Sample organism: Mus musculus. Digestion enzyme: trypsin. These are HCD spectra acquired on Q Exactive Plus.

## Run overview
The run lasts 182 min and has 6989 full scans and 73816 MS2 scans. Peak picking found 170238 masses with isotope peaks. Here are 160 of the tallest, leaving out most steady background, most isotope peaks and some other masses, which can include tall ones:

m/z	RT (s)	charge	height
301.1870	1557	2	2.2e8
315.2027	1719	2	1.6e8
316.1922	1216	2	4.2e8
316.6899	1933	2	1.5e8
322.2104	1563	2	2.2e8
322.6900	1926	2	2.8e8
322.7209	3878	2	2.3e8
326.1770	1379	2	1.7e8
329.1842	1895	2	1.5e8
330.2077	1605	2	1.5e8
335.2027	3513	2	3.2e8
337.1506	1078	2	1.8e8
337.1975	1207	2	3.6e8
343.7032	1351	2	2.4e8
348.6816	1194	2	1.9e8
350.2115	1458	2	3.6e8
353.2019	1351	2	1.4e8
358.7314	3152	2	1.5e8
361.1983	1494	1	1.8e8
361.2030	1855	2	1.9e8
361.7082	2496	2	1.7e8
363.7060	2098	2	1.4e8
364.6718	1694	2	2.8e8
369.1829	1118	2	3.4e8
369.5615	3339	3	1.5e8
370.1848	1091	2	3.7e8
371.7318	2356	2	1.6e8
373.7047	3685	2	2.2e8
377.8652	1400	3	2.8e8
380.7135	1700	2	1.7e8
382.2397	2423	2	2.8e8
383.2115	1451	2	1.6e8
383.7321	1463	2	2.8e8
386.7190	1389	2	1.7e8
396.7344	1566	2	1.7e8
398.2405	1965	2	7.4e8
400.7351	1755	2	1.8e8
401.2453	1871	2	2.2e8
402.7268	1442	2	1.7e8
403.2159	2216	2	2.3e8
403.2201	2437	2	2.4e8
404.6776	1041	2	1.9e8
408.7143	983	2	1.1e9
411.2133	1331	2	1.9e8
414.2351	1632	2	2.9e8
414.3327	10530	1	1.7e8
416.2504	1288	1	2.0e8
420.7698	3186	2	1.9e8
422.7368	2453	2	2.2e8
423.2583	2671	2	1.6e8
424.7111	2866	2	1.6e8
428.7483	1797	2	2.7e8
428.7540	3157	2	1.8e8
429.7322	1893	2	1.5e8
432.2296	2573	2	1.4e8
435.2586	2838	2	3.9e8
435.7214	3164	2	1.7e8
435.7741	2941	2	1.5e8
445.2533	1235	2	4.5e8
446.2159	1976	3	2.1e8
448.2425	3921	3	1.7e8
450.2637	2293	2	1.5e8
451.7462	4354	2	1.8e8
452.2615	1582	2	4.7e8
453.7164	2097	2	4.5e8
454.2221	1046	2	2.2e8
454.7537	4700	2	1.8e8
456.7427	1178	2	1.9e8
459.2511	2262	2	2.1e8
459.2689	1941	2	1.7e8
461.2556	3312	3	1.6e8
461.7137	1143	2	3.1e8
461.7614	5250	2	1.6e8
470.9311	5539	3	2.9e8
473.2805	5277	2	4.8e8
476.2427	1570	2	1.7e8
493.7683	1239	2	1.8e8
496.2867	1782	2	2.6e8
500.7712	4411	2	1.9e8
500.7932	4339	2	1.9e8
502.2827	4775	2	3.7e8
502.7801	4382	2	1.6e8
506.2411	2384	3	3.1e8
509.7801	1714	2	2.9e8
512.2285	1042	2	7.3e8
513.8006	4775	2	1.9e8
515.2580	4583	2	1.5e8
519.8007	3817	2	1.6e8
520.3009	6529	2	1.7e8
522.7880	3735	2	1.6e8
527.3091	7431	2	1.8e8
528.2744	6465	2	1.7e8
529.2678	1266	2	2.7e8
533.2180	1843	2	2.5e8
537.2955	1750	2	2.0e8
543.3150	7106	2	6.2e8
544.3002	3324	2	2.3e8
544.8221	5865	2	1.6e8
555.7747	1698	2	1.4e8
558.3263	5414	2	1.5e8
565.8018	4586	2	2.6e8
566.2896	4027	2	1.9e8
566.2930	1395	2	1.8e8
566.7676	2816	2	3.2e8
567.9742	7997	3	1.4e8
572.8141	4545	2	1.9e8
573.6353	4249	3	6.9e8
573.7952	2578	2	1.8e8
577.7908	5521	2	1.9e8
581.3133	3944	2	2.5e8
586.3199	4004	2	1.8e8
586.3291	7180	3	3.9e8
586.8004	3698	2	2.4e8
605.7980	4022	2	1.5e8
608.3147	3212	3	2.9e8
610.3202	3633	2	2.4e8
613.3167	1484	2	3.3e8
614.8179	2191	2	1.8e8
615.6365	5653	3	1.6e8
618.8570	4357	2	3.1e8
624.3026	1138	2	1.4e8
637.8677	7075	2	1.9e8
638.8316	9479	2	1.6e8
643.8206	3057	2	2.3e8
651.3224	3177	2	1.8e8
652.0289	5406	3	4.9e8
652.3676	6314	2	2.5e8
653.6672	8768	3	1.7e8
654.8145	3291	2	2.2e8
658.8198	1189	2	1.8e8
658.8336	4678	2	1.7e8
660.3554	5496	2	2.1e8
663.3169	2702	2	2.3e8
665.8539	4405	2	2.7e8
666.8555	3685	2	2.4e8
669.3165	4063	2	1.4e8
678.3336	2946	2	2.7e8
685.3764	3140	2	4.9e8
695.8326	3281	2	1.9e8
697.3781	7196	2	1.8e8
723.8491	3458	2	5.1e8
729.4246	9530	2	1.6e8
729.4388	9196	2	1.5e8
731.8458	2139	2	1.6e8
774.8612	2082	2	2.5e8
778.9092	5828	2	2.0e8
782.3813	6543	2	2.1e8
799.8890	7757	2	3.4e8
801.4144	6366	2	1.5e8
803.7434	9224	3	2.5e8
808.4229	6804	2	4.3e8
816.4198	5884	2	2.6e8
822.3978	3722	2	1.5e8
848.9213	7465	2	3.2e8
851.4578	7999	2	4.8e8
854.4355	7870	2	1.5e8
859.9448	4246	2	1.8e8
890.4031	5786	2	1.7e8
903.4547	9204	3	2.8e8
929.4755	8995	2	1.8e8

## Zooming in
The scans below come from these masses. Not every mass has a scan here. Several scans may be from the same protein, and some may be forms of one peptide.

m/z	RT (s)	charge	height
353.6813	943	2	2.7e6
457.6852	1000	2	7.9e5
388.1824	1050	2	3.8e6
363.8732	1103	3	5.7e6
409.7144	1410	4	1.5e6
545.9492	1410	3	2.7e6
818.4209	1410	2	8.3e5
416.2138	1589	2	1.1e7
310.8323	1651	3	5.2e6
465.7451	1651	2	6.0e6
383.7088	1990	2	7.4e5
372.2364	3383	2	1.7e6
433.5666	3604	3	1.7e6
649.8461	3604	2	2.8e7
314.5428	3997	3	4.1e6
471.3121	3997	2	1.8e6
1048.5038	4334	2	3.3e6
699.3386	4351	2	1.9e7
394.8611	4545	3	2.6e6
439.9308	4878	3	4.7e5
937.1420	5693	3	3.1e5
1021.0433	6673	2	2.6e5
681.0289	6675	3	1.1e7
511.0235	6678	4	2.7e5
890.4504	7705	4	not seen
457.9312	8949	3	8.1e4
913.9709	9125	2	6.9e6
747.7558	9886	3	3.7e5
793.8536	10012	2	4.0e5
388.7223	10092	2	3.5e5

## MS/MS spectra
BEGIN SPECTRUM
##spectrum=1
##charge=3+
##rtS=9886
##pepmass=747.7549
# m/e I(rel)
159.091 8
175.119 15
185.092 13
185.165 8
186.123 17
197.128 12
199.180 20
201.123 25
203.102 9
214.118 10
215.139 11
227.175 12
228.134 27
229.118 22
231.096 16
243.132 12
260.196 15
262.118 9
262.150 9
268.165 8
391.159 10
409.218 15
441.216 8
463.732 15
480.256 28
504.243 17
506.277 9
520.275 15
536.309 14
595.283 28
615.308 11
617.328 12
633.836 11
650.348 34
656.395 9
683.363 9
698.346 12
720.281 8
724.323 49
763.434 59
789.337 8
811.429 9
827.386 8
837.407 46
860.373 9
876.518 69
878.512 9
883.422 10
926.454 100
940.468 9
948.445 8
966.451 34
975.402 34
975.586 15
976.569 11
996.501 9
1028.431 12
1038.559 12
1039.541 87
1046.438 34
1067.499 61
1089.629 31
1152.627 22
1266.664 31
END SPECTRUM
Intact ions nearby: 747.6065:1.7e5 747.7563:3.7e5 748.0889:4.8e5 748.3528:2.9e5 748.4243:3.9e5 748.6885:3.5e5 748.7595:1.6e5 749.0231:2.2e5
Ranked matches:
1. VEETRPVDIINVLLNFEIK, probability 99%
Source protein: Intermembrane lipid transfer protein VPS13C (Vps13c, Q8BX70)
Identified fragments: 260.196 -> y2 | 536.309 -> y4 | 650.348 -> y5 | 763.434 -> y6 | 876.518 -> y7 | 975.586 -> y8 | 1089.629 -> y9 | 229.118 -> b2 | 615.308 -> b5 | 811.429 -> b7 | 926.454 -> b8 | 463.732 -> b8^2 | 1039.541 -> b9 | 520.275 -> b9^2 | 1152.627 -> b10 | 1266.664 -> b11 | 633.836 -> b11^2 | 201.123 -> a2 | 186.123 -> int NV-CO | 197.128 -> int PV | 199.180 -> int II-CO | 203.102 -> int ET-CO | 214.118 -> int NV | 215.139 -> int EI-CO | 227.175 -> int II | 228.134 -> int IN | 231.096 -> int ET | 243.132 -> int EI | 262.118 -> int NF | 391.159 -> int NFE | 504.243 -> int LNFE

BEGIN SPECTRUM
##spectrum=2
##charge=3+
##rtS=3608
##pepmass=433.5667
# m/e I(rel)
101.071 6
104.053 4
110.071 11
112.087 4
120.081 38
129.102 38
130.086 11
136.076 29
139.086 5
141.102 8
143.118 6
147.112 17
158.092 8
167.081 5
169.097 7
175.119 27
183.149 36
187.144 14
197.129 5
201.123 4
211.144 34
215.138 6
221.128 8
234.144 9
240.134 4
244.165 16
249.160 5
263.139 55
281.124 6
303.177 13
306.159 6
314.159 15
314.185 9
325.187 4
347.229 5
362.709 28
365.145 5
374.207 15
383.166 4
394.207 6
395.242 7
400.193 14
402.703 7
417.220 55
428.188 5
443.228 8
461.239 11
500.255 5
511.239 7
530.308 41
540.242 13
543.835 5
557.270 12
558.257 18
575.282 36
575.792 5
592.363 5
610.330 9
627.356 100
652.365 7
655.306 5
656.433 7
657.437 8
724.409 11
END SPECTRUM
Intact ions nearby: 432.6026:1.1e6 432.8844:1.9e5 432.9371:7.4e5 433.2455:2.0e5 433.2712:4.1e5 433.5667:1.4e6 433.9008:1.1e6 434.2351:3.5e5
Ranked matches:
1. PLYSNPPLNGAR, probability 99%
Source protein: Aspartate aminotransferase, mitochondrial (Got2, P05202)
Identified fragments: 175.119 -> y1 | 303.177 -> y3 | 417.220 -> y4 | 530.308 -> y5 | 627.356 -> y6 | 314.185 -> y6^2 | 724.409 -> y7 | 362.709 -> y7^2 | 211.144 -> b2 | 374.207 -> b3 | 461.239 -> b4 | 575.282 -> b5 | 158.092 -> y1-NH3 | 400.193 -> y4-NH3 | 610.330 -> y6-NH3 | 443.228 -> b4-H2O | 557.270 -> b5-H2O | 558.257 -> b5-NH3 | 655.306 -> b6-NH3 | 183.149 -> a2 | 325.187 -> int PLN | 365.145 -> int YSN | 112.087 -> immonium R-NH3 | 136.076 -> immonium Y

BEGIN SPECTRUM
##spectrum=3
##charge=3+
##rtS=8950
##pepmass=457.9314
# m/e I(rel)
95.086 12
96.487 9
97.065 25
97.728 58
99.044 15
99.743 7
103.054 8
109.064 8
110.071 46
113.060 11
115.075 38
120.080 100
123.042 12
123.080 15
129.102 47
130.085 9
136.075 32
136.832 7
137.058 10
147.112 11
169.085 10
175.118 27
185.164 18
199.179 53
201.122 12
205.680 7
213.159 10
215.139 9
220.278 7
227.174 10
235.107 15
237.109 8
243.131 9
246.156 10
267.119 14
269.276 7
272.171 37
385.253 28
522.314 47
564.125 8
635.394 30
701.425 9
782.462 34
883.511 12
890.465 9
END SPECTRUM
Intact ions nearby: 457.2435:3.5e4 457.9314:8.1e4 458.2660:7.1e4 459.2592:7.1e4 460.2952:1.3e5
Ranked matches:
1. LLDFTFLHLPR, probability 99%
Source protein: Leucine-rich repeat-containing protein 24 (Lrrc24, Q8BHA1)
Identified fragments: 175.118 -> y1 | 272.171 -> y2 | 385.253 -> y3 | 522.314 -> y4 | 635.394 -> y5 | 782.462 -> y6 | 883.511 -> y7 | 227.174 -> b2 | 199.179 -> a2 | 110.071 -> immonium H | 120.080 -> immonium F

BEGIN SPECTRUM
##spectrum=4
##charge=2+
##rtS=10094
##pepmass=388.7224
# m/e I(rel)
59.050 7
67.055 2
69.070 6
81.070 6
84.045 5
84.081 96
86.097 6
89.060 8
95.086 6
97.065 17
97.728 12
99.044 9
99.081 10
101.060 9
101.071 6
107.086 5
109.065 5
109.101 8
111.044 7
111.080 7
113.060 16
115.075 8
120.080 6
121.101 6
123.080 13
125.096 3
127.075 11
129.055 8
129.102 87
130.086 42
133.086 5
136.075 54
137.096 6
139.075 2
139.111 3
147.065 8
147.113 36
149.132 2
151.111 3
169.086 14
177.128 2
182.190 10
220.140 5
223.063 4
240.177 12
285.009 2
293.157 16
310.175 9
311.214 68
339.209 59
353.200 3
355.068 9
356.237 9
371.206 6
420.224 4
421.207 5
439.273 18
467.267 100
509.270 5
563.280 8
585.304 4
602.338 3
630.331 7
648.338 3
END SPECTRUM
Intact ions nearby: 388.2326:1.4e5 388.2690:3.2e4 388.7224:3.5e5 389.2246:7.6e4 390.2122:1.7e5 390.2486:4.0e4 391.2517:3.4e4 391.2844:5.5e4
Ranked matches: unassigned

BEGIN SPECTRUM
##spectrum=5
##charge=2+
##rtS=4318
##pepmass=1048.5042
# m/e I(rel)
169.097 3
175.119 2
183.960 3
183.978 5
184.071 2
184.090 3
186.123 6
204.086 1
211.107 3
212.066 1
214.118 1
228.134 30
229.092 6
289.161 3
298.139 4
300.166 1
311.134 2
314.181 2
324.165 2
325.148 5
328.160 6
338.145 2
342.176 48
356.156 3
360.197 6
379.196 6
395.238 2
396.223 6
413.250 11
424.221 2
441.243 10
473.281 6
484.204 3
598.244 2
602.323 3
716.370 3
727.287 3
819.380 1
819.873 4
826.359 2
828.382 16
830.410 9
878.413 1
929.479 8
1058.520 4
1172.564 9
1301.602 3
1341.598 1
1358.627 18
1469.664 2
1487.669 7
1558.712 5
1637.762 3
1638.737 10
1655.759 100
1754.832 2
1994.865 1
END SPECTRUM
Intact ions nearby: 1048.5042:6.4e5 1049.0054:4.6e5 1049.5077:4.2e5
Ranked matches:
1. INNVPAEGENEVNNELANR, probability 99%
Source protein: CYFIP-related Rac1 interactor B (Cyrib, Q921M7)
Identified fragments: 175.119 -> y1 | 289.161 -> y2 | 360.197 -> y3 | 473.281 -> y4 | 602.323 -> y5 | 716.370 -> y6 | 830.410 -> y7 | 929.479 -> y8 | 1058.520 -> y9 | 1172.564 -> y10 | 1301.602 -> y11 | 1358.627 -> y12 | 1487.669 -> y13 | 1558.712 -> y14 | 1655.759 -> y15 | 828.382 -> y15^2 | 1754.832 -> y16 | 228.134 -> b2 | 342.176 -> b3 | 441.243 -> b4 | 1341.598 -> y12-NH3 | 1469.664 -> y13-H2O | 1637.762 -> y15-H2O | 1638.737 -> y15-NH3 | 819.380 -> y15-H2O^2 | 819.873 -> y15-NH3^2 | 211.107 -> b2-NH3 | 324.165 -> b3-H2O | 325.148 -> b3-NH3 | 424.221 -> b4-NH3 | 314.181 -> a3 | 413.250 -> a4 | 169.097 -> int PA | 186.123 -> int NV-CO | 214.118 -> int NV | 229.092 -> int NN | 298.139 -> int PAE | 328.160 -> int NNV | 484.204 -> int PAEGE | 598.244 -> int PAEGEN

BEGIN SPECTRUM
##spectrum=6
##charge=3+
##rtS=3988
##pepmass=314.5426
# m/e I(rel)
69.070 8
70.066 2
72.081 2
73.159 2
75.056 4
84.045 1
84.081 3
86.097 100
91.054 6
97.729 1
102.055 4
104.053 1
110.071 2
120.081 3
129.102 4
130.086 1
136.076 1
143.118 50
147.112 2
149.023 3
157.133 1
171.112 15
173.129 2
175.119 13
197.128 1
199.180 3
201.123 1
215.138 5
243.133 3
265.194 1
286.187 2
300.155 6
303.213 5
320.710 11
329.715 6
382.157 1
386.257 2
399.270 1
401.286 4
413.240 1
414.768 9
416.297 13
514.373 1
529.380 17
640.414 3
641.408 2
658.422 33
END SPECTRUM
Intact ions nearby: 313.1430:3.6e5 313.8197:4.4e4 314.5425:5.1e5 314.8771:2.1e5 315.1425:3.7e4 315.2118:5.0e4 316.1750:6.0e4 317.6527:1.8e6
Ranked matches:
1. IGIEIIKR, probability 99%
Source protein: 60 kDa heat shock protein, mitochondrial (Hspd1, P63038)
Identified fragments: 175.119 -> y1 | 303.213 -> y2 | 416.297 -> y3 | 529.380 -> y4 | 265.194 -> y4^2 | 658.422 -> y5 | 329.715 -> y5^2 | 386.257 -> y6^2 | 414.768 -> y7^2 | 171.112 -> b2 | 413.240 -> b4 | 286.187 -> y2-NH3 | 399.270 -> y3-NH3 | 640.414 -> y5-H2O | 320.710 -> y5-H2O^2 | 143.118 -> a2 | 215.138 -> int IE-CO | 243.133 -> int IE | 300.155 -> int GIE | 84.045 -> immonium E-H2O | 84.081 -> immonium K-NH3 | 86.097 -> immonium L/I | 102.055 -> immonium E

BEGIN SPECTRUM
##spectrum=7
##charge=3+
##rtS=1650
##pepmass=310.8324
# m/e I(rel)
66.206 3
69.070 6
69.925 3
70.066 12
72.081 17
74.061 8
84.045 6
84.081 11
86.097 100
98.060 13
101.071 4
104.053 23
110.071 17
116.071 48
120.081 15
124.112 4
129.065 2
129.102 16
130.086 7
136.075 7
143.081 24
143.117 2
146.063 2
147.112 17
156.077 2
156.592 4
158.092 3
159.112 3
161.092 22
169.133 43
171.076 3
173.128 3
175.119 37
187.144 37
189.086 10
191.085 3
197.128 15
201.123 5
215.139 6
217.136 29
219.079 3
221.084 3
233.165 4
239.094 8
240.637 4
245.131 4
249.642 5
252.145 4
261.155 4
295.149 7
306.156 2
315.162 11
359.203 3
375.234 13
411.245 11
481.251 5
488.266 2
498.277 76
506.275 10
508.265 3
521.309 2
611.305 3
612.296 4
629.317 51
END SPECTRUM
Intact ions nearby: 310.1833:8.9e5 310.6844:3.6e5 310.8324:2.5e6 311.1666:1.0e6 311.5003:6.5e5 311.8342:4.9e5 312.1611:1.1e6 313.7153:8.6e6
Ranked matches:
1. STIMSVHR, probability 99%
Source protein: ATP synthase peripheral stalk subunit OSCP, mitochondrial (Atp5po, Q9DB20)
Identified fragments: 175.119 -> y1 | 156.592 -> y2^2 | 411.245 -> y3 | 498.277 -> y4 | 249.642 -> y4^2 | 629.317 -> y5 | 315.162 -> y5^2 | 189.086 -> b2 | 158.092 -> y1-NH3 | 295.149 -> y2-NH3 | 481.251 -> y4-NH3 | 240.637 -> y4-H2O^2 | 611.305 -> y5-H2O | 612.296 -> y5-NH3 | 306.156 -> y5-H2O^2 | 171.076 -> b2-H2O | 161.092 -> a2 | 187.144 -> int TI-CO | 191.085 -> int MS-CO | 197.128 -> int TI-H2O | 215.139 -> int TI | 217.136 -> int IM-CO | 219.079 -> int MS | 245.131 -> int IM | 72.081 -> immonium V | 74.061 -> immonium T | 86.097 -> immonium L/I | 104.053 -> immonium M | 110.071 -> immonium H

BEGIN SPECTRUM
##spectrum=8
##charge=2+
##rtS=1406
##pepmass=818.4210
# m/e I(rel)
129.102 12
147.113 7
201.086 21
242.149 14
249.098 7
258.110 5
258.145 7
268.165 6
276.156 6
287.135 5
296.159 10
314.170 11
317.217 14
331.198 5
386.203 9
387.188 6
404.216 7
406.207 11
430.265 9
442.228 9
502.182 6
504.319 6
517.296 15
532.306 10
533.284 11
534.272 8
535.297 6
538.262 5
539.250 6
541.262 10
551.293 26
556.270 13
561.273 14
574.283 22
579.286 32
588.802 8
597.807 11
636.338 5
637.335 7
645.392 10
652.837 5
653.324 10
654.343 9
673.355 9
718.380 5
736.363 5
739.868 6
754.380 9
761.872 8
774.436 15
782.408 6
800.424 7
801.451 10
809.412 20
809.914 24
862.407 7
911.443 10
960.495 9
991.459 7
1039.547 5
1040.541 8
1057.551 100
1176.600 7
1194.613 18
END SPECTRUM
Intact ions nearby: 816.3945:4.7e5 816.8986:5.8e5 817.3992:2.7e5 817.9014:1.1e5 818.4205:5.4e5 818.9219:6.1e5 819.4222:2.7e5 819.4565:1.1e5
Ranked matches:
1. EAIQHPADEKLQEK, probability 99%
Source protein: CYFIP-related Rac1 interactor B (Cyrib, Q921M7)
Identified fragments: 147.113 -> y1 | 276.156 -> y2 | 404.216 -> y3 | 517.296 -> y4 | 645.392 -> y5 | 774.436 -> y6 | 960.495 -> y8 | 1057.551 -> y9 | 1194.613 -> y10 | 597.807 -> y10^2 | 718.380 -> y12^2 | 201.086 -> b2 | 314.170 -> b3 | 442.228 -> b4 | 579.286 -> b5 | 862.407 -> b8 | 991.459 -> b9 | 129.102 -> y1-H2O | 258.145 -> y2-H2O | 386.203 -> y3-H2O | 387.188 -> y3-NH3 | 1039.547 -> y9-H2O | 1040.541 -> y9-NH3 | 1176.600 -> y10-H2O | 588.802 -> y10-H2O^2 | 652.837 -> y11-H2O^2 | 653.324 -> y11-NH3^2 | 296.159 -> b3-H2O | 561.273 -> b5-H2O | 736.363 -> b13-H2O^2 | 551.293 -> a5 | 809.412 -> prec-H2O^2 | 809.914 -> prec-NH3^2 | 242.149 -> int IQ | 258.110 -> int QE | 541.262 -> int PADEK | 654.343 -> int PADEKL

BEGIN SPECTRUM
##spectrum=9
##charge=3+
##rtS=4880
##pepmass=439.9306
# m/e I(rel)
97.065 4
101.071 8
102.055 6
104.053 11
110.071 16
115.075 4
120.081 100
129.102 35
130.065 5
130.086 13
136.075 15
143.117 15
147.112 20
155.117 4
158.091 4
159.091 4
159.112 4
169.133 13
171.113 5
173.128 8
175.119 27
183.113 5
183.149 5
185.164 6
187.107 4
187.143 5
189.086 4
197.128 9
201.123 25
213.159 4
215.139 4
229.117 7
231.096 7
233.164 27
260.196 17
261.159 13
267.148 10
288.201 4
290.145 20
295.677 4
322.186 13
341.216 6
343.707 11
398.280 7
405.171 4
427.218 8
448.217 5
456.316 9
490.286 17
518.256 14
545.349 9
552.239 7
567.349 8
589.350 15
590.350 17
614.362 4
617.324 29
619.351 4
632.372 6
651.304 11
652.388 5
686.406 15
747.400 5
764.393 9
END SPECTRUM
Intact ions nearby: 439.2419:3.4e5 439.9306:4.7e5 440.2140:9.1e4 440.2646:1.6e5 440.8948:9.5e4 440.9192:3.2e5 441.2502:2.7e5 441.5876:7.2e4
Ranked matches:
1. KVVAFSPVTELK, probability 99%
Source protein: ATP-dependent 6-phosphofructokinase, liver type (Pfkl, P12382)
Identified fragments: 147.112 -> y1 | 260.196 -> y2 | 490.286 -> y4 | 589.350 -> y5 | 686.406 -> y6 | 343.707 -> y6^2 | 545.349 -> b5 | 632.372 -> b6 | 129.102 -> y1-H2O | 130.086 -> y1-NH3 | 155.117 -> b3-H2O^2 | 614.362 -> b6-H2O | 427.218 -> int PVTE | 102.055 -> immonium E | 120.081 -> immonium F
Another precursor seems to contribute: LFVLDDR, 2+, precursor 439.24. Ions: 175.119 -> y1 | 261.159 -> b2 | 290.145 -> y2 | 405.171 -> y3 | 518.256 -> y4 | 617.324 -> y5 | 764.393 -> y6

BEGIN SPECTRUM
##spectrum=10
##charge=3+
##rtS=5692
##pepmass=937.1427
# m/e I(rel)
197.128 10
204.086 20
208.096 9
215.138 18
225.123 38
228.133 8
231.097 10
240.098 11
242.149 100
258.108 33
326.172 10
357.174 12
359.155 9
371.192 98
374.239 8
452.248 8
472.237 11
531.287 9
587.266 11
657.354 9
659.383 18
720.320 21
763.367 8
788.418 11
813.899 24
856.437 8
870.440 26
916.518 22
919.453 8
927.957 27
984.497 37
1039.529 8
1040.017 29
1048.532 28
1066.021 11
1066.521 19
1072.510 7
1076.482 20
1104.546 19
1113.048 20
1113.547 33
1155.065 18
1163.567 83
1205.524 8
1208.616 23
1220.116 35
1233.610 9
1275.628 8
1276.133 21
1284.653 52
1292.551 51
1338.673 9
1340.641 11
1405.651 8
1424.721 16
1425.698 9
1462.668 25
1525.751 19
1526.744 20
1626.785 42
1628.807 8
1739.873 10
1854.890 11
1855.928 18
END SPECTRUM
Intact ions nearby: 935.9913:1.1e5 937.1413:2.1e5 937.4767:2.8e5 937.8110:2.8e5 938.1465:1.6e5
Ranked matches:
1. IQEITEQLDITTSEYEKEKLNER, probability 99%
Source protein: 60 kDa heat shock protein, mitochondrial (Hspd1, P63038)
Identified fragments: 531.287 -> y4 | 659.383 -> y5 | 788.418 -> y6 | 916.518 -> y7 | 1208.616 -> y9 | 1424.721 -> y11 | 1525.751 -> y12 | 763.367 -> y12^2 | 1626.785 -> y13 | 813.899 -> y13^2 | 1739.873 -> y14 | 870.440 -> y14^2 | 1854.890 -> y15 | 927.957 -> y15^2 | 984.497 -> y16^2 | 1048.532 -> y17^2 | 1113.048 -> y18^2 | 1163.567 -> y19^2 | 1220.116 -> y20^2 | 242.149 -> b2 | 371.192 -> b3 | 1284.653 -> b11 | 919.453 -> y15-NH3^2 | 1039.529 -> y17-H2O^2 | 1040.017 -> y17-NH3^2 | 1104.546 -> y18-NH3^2 | 1155.065 -> y19-NH3^2 | 1275.628 -> y21-H2O^2 | 1276.133 -> y21-NH3^2 | 225.123 -> b2-NH3 | 197.128 -> int IT-H2O | 215.138 -> int IT | 228.133 -> int LN | 231.097 -> int TE | 240.098 -> int QE-H2O | 258.108 -> int QE | 357.174 -> int QLD | 359.155 -> int TEQ | 472.237 -> int QEIT | 1113.547 -> y18^2 13C | 1526.744 -> y12 13C

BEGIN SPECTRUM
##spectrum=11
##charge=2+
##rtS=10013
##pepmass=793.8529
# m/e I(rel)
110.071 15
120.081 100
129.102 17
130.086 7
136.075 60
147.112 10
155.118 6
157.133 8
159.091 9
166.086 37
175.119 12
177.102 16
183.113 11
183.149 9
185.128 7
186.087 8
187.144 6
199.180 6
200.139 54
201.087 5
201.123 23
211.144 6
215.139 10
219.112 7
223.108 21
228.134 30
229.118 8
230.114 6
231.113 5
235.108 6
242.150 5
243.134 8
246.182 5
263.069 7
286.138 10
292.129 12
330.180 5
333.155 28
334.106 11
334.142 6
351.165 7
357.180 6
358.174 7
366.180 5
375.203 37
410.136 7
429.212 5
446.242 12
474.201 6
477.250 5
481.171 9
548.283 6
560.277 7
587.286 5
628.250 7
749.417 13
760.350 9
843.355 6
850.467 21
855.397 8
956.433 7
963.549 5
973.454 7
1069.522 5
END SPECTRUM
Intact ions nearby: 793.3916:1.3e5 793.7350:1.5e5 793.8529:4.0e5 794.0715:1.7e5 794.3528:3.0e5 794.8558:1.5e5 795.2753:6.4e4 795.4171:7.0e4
Ranked matches:
1. NLFAFFDM(ox)AYQGF, probability 99%
Source protein: Aspartate aminotransferase, mitochondrial (Got2, P05202)
Identified fragments: 166.086 -> y1 | 223.108 -> y2 | 351.165 -> y3 | 228.134 -> b2 | 375.203 -> b3 | 446.242 -> b4 | 855.397 -> b7 | 333.155 -> y3-H2O | 334.142 -> y3-NH3 | 358.174 -> b3-NH3 | 429.212 -> b4-NH3 | 200.139 -> a2 | 186.087 -> int QG | 219.112 -> int FA | 235.108 -> int AY | 263.069 -> int DM(ox) | 292.129 -> int YQ | 334.106 -> int DM(ox)A | 366.180 -> int FAF | 410.136 -> int FDM(ox) | 481.171 -> int FDM(ox)A | 120.081 -> immonium F | 136.075 -> immonium Y

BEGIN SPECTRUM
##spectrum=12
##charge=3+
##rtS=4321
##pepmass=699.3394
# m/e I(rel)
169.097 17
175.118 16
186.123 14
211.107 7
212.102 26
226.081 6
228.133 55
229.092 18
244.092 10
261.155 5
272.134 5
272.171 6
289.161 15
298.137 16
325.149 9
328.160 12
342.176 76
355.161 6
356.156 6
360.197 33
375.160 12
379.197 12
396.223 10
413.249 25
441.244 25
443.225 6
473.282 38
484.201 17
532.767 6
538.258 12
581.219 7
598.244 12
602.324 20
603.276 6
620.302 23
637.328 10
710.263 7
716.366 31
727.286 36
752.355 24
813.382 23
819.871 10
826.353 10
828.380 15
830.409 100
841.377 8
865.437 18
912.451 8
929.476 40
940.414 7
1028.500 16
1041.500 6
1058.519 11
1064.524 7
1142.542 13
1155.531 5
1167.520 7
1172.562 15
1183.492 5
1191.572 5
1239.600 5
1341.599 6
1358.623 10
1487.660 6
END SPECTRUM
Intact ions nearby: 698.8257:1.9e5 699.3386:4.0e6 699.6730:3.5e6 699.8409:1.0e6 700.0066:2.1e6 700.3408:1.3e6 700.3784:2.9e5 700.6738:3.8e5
The same neutral mass as scan 5, at another charge and at about the same time. Recurring here: scan 5's y6, y7, y8, y9, y10, y12, y13 and y15^2.
Ranked matches:
1. INNVPAEGENEVNNELANR, probability 99%
Source protein: CYFIP-related Rac1 interactor B (Cyrib, Q921M7)
Identified fragments: 175.118 -> y1 | 289.161 -> y2 | 360.197 -> y3 | 473.282 -> y4 | 602.324 -> y5 | 716.366 -> y6 | 830.409 -> y7 | 929.476 -> y8 | 1058.519 -> y9 | 1172.562 -> y10 | 1358.623 -> y12 | 1487.660 -> y13 | 828.380 -> y15^2 | 228.133 -> b2 | 342.176 -> b3 | 441.244 -> b4 | 1167.520 -> b11 | 272.134 -> y2-NH3 | 813.382 -> y7-NH3 | 912.451 -> y8-NH3 | 1041.500 -> y9-NH3 | 1155.531 -> y10-NH3 | 1341.599 -> y12-NH3 | 819.871 -> y15-NH3^2 | 211.107 -> b2-NH3 | 325.149 -> b3-NH3 | 413.249 -> a4 | 169.097 -> int PA | 226.081 -> int EN-H2O | 229.092 -> int NN | 244.092 -> int EN | 298.137 -> int PAE | 328.160 -> int NNV | 355.161 -> int PAEG | 484.201 -> int PAEGE | 598.244 -> int PAEGEN

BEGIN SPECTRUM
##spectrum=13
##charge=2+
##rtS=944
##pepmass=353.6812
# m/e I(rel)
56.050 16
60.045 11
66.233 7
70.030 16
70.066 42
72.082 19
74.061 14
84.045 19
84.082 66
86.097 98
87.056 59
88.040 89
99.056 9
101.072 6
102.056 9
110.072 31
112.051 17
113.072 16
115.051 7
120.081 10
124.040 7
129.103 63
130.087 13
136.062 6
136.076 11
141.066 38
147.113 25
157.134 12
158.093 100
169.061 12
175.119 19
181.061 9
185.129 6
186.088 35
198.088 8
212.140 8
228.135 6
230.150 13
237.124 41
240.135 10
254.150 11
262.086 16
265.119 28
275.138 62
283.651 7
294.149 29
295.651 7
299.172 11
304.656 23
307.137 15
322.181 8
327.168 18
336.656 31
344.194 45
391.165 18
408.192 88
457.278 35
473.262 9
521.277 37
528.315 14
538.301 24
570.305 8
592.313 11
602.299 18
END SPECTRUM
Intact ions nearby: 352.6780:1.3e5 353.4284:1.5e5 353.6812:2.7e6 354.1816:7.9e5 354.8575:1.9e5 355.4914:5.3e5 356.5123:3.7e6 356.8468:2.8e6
Ranked matches:
1. NATAAMK, probability 95%
Source protein: Runt-related transcription factor 1 (Runx1, Q03347)
Identified fragments: 147.113 -> y1 | 521.277 -> y5 | 592.313 -> y6 | 186.088 -> b2 | 129.103 -> y1-H2O | 130.087 -> y1-NH3 | 169.061 -> b2-NH3 | 87.056 -> a1 | 158.093 -> a2 | 74.061 -> immonium T | 84.082 -> immonium K-NH3

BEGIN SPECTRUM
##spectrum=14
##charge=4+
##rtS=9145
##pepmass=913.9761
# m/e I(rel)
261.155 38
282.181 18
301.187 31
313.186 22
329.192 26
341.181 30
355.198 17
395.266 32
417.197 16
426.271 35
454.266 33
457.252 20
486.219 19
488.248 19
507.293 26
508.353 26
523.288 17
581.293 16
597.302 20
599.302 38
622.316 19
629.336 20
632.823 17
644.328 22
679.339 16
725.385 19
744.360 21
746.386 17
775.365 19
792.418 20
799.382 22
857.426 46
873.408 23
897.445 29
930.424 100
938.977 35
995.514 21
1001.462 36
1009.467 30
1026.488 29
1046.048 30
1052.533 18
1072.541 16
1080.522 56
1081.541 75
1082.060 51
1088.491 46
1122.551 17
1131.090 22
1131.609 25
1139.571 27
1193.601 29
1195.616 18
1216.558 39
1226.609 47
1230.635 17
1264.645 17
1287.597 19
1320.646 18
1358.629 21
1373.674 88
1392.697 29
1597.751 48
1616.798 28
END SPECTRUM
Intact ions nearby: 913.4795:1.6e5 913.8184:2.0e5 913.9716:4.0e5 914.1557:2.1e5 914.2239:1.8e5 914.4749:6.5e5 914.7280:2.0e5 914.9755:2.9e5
Ranked matches:
1. (pyro)-QSKPVTTPEEIAQVATISANGDKDIGNIISDAMKK, probability 90%
Source protein: 60 kDa heat shock protein, mitochondrial (Hspd1, P63038)
Identified fragments: 679.339 -> y6 | 792.418 -> y7 | 938.977 -> y18^2 | 995.514 -> y19^2 | 1046.048 -> y20^2 | 1081.541 -> y21^2 | 1131.090 -> y22^2 | 1230.635 -> y24^2 | 523.288 -> b5 | 725.385 -> b7 | 1080.522 -> b10 | 1193.601 -> b11 | 597.302 -> b11^2 | 1264.645 -> b12 | 632.823 -> b12^2 | 1392.697 -> b13 | 746.386 -> b14^2 | 644.328 -> y12-NH3^2 | 1072.541 -> y21-H2O^2 | 313.186 -> int SKP | 426.271 -> int KPVT
Another precursor seems to contribute: LPSGVFSLEFQDFVNK, 2+, precursor 913.97. Ions: 261.155 -> y2 | 355.198 -> b4 | 454.266 -> b5 | 507.293 -> y4 | 622.316 -> y5 | 897.445 -> y7 | 1026.488 -> y8 | 1139.571 -> y9 | 1226.609 -> y10 | 1320.646 -> b12 | 1373.674 -> y11 | 1616.798 -> y14

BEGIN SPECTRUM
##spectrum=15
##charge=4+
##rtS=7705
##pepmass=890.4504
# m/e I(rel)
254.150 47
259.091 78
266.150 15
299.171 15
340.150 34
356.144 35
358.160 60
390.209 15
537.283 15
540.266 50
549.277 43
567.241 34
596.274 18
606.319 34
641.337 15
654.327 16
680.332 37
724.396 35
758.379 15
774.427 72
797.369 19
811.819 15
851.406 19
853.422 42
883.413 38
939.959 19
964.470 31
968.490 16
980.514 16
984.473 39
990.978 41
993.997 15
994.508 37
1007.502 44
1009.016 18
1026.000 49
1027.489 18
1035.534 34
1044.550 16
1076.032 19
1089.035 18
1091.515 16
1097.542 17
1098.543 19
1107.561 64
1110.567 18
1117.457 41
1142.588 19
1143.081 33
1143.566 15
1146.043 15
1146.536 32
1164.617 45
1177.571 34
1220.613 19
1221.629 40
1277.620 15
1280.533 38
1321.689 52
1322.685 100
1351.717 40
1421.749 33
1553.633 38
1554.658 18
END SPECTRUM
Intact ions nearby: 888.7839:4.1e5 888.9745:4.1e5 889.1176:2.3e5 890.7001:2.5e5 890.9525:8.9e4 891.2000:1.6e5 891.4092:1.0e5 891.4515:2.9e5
Ranked matches:
1. QSKPVTTPEEIAQVATISAN(deam)GDKDIGNIISDAM(ox)K, probability 85%
Source protein: 60 kDa heat shock protein, mitochondrial (Hspd1, P63038)
Identified fragments: 567.241 -> y5 | 680.332 -> y6 | 964.470 -> y9 | 883.413 -> y17^2 | 939.959 -> y18^2 | 1026.000 -> y20^2 | 968.490 -> b9 | 1097.542 -> b10 | 549.277 -> b10^2 | 641.337 -> b12^2 | 993.997 -> y20-CH4SO^2 | 724.396 -> b7-H2O | 540.266 -> b10-H2O^2 | 1098.543 -> b10 13C

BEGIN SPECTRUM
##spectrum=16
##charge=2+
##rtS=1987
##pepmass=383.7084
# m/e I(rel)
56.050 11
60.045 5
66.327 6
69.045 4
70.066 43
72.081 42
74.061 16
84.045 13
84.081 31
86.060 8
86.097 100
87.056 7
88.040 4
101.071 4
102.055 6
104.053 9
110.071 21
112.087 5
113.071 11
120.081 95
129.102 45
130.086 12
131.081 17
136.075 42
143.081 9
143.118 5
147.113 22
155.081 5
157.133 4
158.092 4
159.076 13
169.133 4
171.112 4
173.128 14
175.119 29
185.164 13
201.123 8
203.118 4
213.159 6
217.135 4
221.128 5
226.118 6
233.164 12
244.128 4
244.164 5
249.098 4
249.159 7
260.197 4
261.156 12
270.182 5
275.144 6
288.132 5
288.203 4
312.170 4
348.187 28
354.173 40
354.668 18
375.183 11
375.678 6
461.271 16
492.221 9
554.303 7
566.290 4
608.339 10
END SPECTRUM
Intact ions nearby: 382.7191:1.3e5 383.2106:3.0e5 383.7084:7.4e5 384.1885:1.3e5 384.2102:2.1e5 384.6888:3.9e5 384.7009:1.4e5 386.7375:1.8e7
Ranked matches:
1. GTFLSNK, probability 95%
Source protein: Interactor protein for cytohesin exchange factors 1 (Ipcef1, Q5DU31)
Identified fragments: 147.113 -> y1 | 261.156 -> y2 | 348.187 -> y3 | 461.271 -> y4 | 608.339 -> y5 | 159.076 -> b2 | 129.102 -> y1-H2O | 130.086 -> y1-NH3 | 244.128 -> y2-NH3 | 288.132 -> b3-H2O | 131.081 -> a2 | 60.045 -> immonium S | 74.061 -> immonium T | 84.081 -> immonium K-NH3 | 86.097 -> immonium L/I | 87.056 -> immonium N | 120.081 -> immonium F

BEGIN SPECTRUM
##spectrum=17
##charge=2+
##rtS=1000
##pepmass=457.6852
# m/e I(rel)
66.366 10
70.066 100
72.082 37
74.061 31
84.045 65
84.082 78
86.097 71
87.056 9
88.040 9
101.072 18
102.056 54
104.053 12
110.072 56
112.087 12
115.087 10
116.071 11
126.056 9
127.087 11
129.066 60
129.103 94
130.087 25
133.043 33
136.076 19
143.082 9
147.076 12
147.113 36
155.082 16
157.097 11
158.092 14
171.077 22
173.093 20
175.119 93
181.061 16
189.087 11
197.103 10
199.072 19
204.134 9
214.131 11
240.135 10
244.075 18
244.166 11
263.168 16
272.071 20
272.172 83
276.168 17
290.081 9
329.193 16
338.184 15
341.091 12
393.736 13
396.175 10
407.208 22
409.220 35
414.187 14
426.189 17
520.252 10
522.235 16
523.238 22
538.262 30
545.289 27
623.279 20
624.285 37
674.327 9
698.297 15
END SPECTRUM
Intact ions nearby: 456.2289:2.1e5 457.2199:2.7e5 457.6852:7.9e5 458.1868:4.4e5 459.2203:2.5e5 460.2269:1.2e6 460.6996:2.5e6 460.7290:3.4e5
Ranked matches:
1. ESC(cam)EAYR, probability 99%
Source protein: Contactin-associated protein 1 (Cntnap1, O54991)
Identified fragments: 175.119 -> y1 | 338.184 -> y2 | 409.220 -> y3 | 538.262 -> y4 | 698.297 -> y5 | 158.092 -> y1-NH3 | 520.252 -> y4-H2O | 199.072 -> b2-H2O | 102.056 -> a1 | 189.087 -> a2 | 84.045 -> immonium E-H2O | 112.087 -> immonium R-NH3 | 133.043 -> immonium C(cam) | 136.076 -> immonium Y

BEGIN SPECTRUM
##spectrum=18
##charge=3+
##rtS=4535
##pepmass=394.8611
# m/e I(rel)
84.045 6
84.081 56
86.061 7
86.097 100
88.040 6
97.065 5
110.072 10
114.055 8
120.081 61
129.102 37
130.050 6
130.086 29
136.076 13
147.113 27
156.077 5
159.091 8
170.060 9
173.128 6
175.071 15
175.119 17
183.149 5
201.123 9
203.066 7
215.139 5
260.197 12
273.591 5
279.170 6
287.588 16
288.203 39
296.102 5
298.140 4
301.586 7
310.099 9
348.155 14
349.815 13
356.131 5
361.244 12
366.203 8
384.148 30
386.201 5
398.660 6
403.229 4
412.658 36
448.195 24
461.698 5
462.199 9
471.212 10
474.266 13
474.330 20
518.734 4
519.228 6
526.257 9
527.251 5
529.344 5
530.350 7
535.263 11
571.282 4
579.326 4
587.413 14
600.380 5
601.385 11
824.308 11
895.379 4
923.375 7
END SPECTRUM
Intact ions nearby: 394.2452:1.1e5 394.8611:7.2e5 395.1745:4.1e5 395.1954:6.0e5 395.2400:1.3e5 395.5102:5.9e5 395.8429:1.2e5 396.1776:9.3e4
Ranked matches:
1. SSENFDELLK selected as M+1, probability 50%
Source protein: Cellular retinoic acid-binding protein 1 (Crabp1, P62965), if the peptide is right
Identified fragments: 147.113 -> y1 | 260.197 -> y2 | 175.071 -> b2 | 129.102 -> y1-H2O | 130.086 -> y1-NH3 | 84.045 -> immonium E-H2O | 84.081 -> immonium K-NH3 | 86.097 -> immonium L/I | 88.040 -> immonium D | 120.081 -> immonium F

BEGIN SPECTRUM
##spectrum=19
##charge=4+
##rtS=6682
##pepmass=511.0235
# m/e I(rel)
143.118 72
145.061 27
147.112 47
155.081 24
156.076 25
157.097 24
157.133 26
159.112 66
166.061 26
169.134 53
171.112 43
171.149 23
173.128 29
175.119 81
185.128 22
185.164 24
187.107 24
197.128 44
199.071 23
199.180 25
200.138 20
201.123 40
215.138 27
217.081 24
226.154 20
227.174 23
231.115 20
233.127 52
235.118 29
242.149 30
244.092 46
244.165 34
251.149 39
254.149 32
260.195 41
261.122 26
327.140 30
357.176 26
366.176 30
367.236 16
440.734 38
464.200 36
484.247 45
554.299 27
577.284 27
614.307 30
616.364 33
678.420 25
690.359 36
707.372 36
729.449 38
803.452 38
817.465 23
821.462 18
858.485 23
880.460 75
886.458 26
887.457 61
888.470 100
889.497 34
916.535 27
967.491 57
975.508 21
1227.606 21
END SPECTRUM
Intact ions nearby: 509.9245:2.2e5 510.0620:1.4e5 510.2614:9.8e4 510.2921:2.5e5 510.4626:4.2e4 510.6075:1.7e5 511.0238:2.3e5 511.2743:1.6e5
Ranked matches:
1. GLLGALTSTPYSPTQHLER, probability 90%
Source protein: CYFIP-related Rac1 interactor B (Cyrib, Q921M7)
Identified fragments: 175.119 -> y1 | 554.299 -> y4 | 880.460 -> y7 | 440.734 -> y7^2 | 967.491 -> y8 | 484.247 -> y8^2 | 1227.606 -> y10 | 614.307 -> y10^2 | 171.112 -> b2 | 143.118 -> a2 | 242.149 -> int LGA

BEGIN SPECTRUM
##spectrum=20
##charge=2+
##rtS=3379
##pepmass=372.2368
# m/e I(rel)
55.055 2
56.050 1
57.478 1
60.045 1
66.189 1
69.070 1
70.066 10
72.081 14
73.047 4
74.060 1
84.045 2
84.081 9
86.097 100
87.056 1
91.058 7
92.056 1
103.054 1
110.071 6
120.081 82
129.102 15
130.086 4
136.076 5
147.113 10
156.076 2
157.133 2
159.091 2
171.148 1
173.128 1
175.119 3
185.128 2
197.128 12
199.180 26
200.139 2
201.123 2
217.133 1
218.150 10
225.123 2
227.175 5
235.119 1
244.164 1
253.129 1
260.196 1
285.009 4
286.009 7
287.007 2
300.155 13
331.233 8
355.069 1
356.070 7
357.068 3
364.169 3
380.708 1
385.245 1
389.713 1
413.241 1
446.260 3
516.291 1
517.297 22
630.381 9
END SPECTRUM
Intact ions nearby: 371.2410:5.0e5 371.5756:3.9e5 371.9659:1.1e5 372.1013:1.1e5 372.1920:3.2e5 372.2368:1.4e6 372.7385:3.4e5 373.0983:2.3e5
Ranked matches:
1. LLADLAK, probability 90%
Identified fragments: 147.113 -> y1 | 218.150 -> y2 | 331.233 -> y3 | 446.260 -> y4 | 517.297 -> y5 | 630.381 -> y6 | 227.175 -> b2 | 413.241 -> b4 | 129.102 -> y1-H2O | 130.086 -> y1-NH3 | 200.139 -> y2-H2O | 201.123 -> y2-NH3 | 199.180 -> a2 | 385.245 -> a4 | 157.133 -> int LA-CO | 185.128 -> int LA | 300.155 -> int LAD | 84.081 -> immonium K-NH3 | 86.097 -> immonium L/I

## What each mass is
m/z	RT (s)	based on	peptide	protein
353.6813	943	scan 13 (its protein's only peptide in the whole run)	NATAAMK	Runx1 (rests on one peptide)
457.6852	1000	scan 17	ESC(cam)EAYR	Cntnap1
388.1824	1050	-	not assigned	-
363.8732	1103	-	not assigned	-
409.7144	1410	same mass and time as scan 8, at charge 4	EAIQHPADEKLQEK	Cyrib
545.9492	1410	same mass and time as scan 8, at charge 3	EAIQHPADEKLQEK	Cyrib
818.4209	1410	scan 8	EAIQHPADEKLQEK	Cyrib
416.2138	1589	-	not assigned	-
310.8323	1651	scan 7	STIMSVHR	Atp5po
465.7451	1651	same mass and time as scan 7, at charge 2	STIMSVHR	Atp5po
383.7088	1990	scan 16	GTFLSNK	Ipcef1
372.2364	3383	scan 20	LLADLAK	-
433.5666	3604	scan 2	PLYSNPPLNGAR	Got2
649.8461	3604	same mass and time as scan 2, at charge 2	PLYSNPPLNGAR	Got2
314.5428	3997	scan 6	IGIEIIKR	Hspd1
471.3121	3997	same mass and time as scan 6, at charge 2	IGIEIIKR	Hspd1
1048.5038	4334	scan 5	INNVPAEGENEVNNELANR	Cyrib
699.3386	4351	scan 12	INNVPAEGENEVNNELANR	Cyrib
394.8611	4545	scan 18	SSENFDELLK selected as M+1 (only a guess)	Crabp1, if the peptide is right
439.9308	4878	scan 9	KVVAFSPVTELK	Pfkl
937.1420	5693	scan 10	IQEITEQLDITTSEYEKEKLNER	Hspd1
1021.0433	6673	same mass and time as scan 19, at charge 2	GLLGALTSTPYSPTQHLER	Cyrib
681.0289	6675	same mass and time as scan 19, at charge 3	GLLGALTSTPYSPTQHLER	Cyrib
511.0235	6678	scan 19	GLLGALTSTPYSPTQHLER	Cyrib
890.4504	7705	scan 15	QSKPVTTPEEIAQVATISAN(deam)GDKDIGNIISDAM(ox)K	Hspd1
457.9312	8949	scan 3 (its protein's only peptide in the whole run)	LLDFTFLHLPR	Lrrc24 (rests on one peptide)
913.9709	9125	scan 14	(pyro)-QSKPVTTPEEIAQVATISANGDKDIGNIISDAMKK	Hspd1
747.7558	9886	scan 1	VEETRPVDIINVLLNFEIK	Vps13c
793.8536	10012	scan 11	NLFAFFDM(ox)AYQGF	Got2
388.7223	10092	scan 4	not assigned	-

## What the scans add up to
- Scans 2 and 11: 2 peptides of Aspartate aminotransferase, mitochondrial (Got2, P05202). These scans cover residues 237-249 and 314-325 of its 430 residues.
- Scans 5, 8, 12 and 19: 3 peptides of CYFIP-related Rac1 interactor B (Cyrib, Q921M7). These scans cover residues 65-78, 106-124 and 168-186 of its 324 residues.
- Scans 6, 10, 14 and 15: 4 peptides of 60 kDa heat shock protein, mitochondrial (Hspd1, P63038). These scans cover residues 158-192, 371-393 and 463-470 of its 573 residues.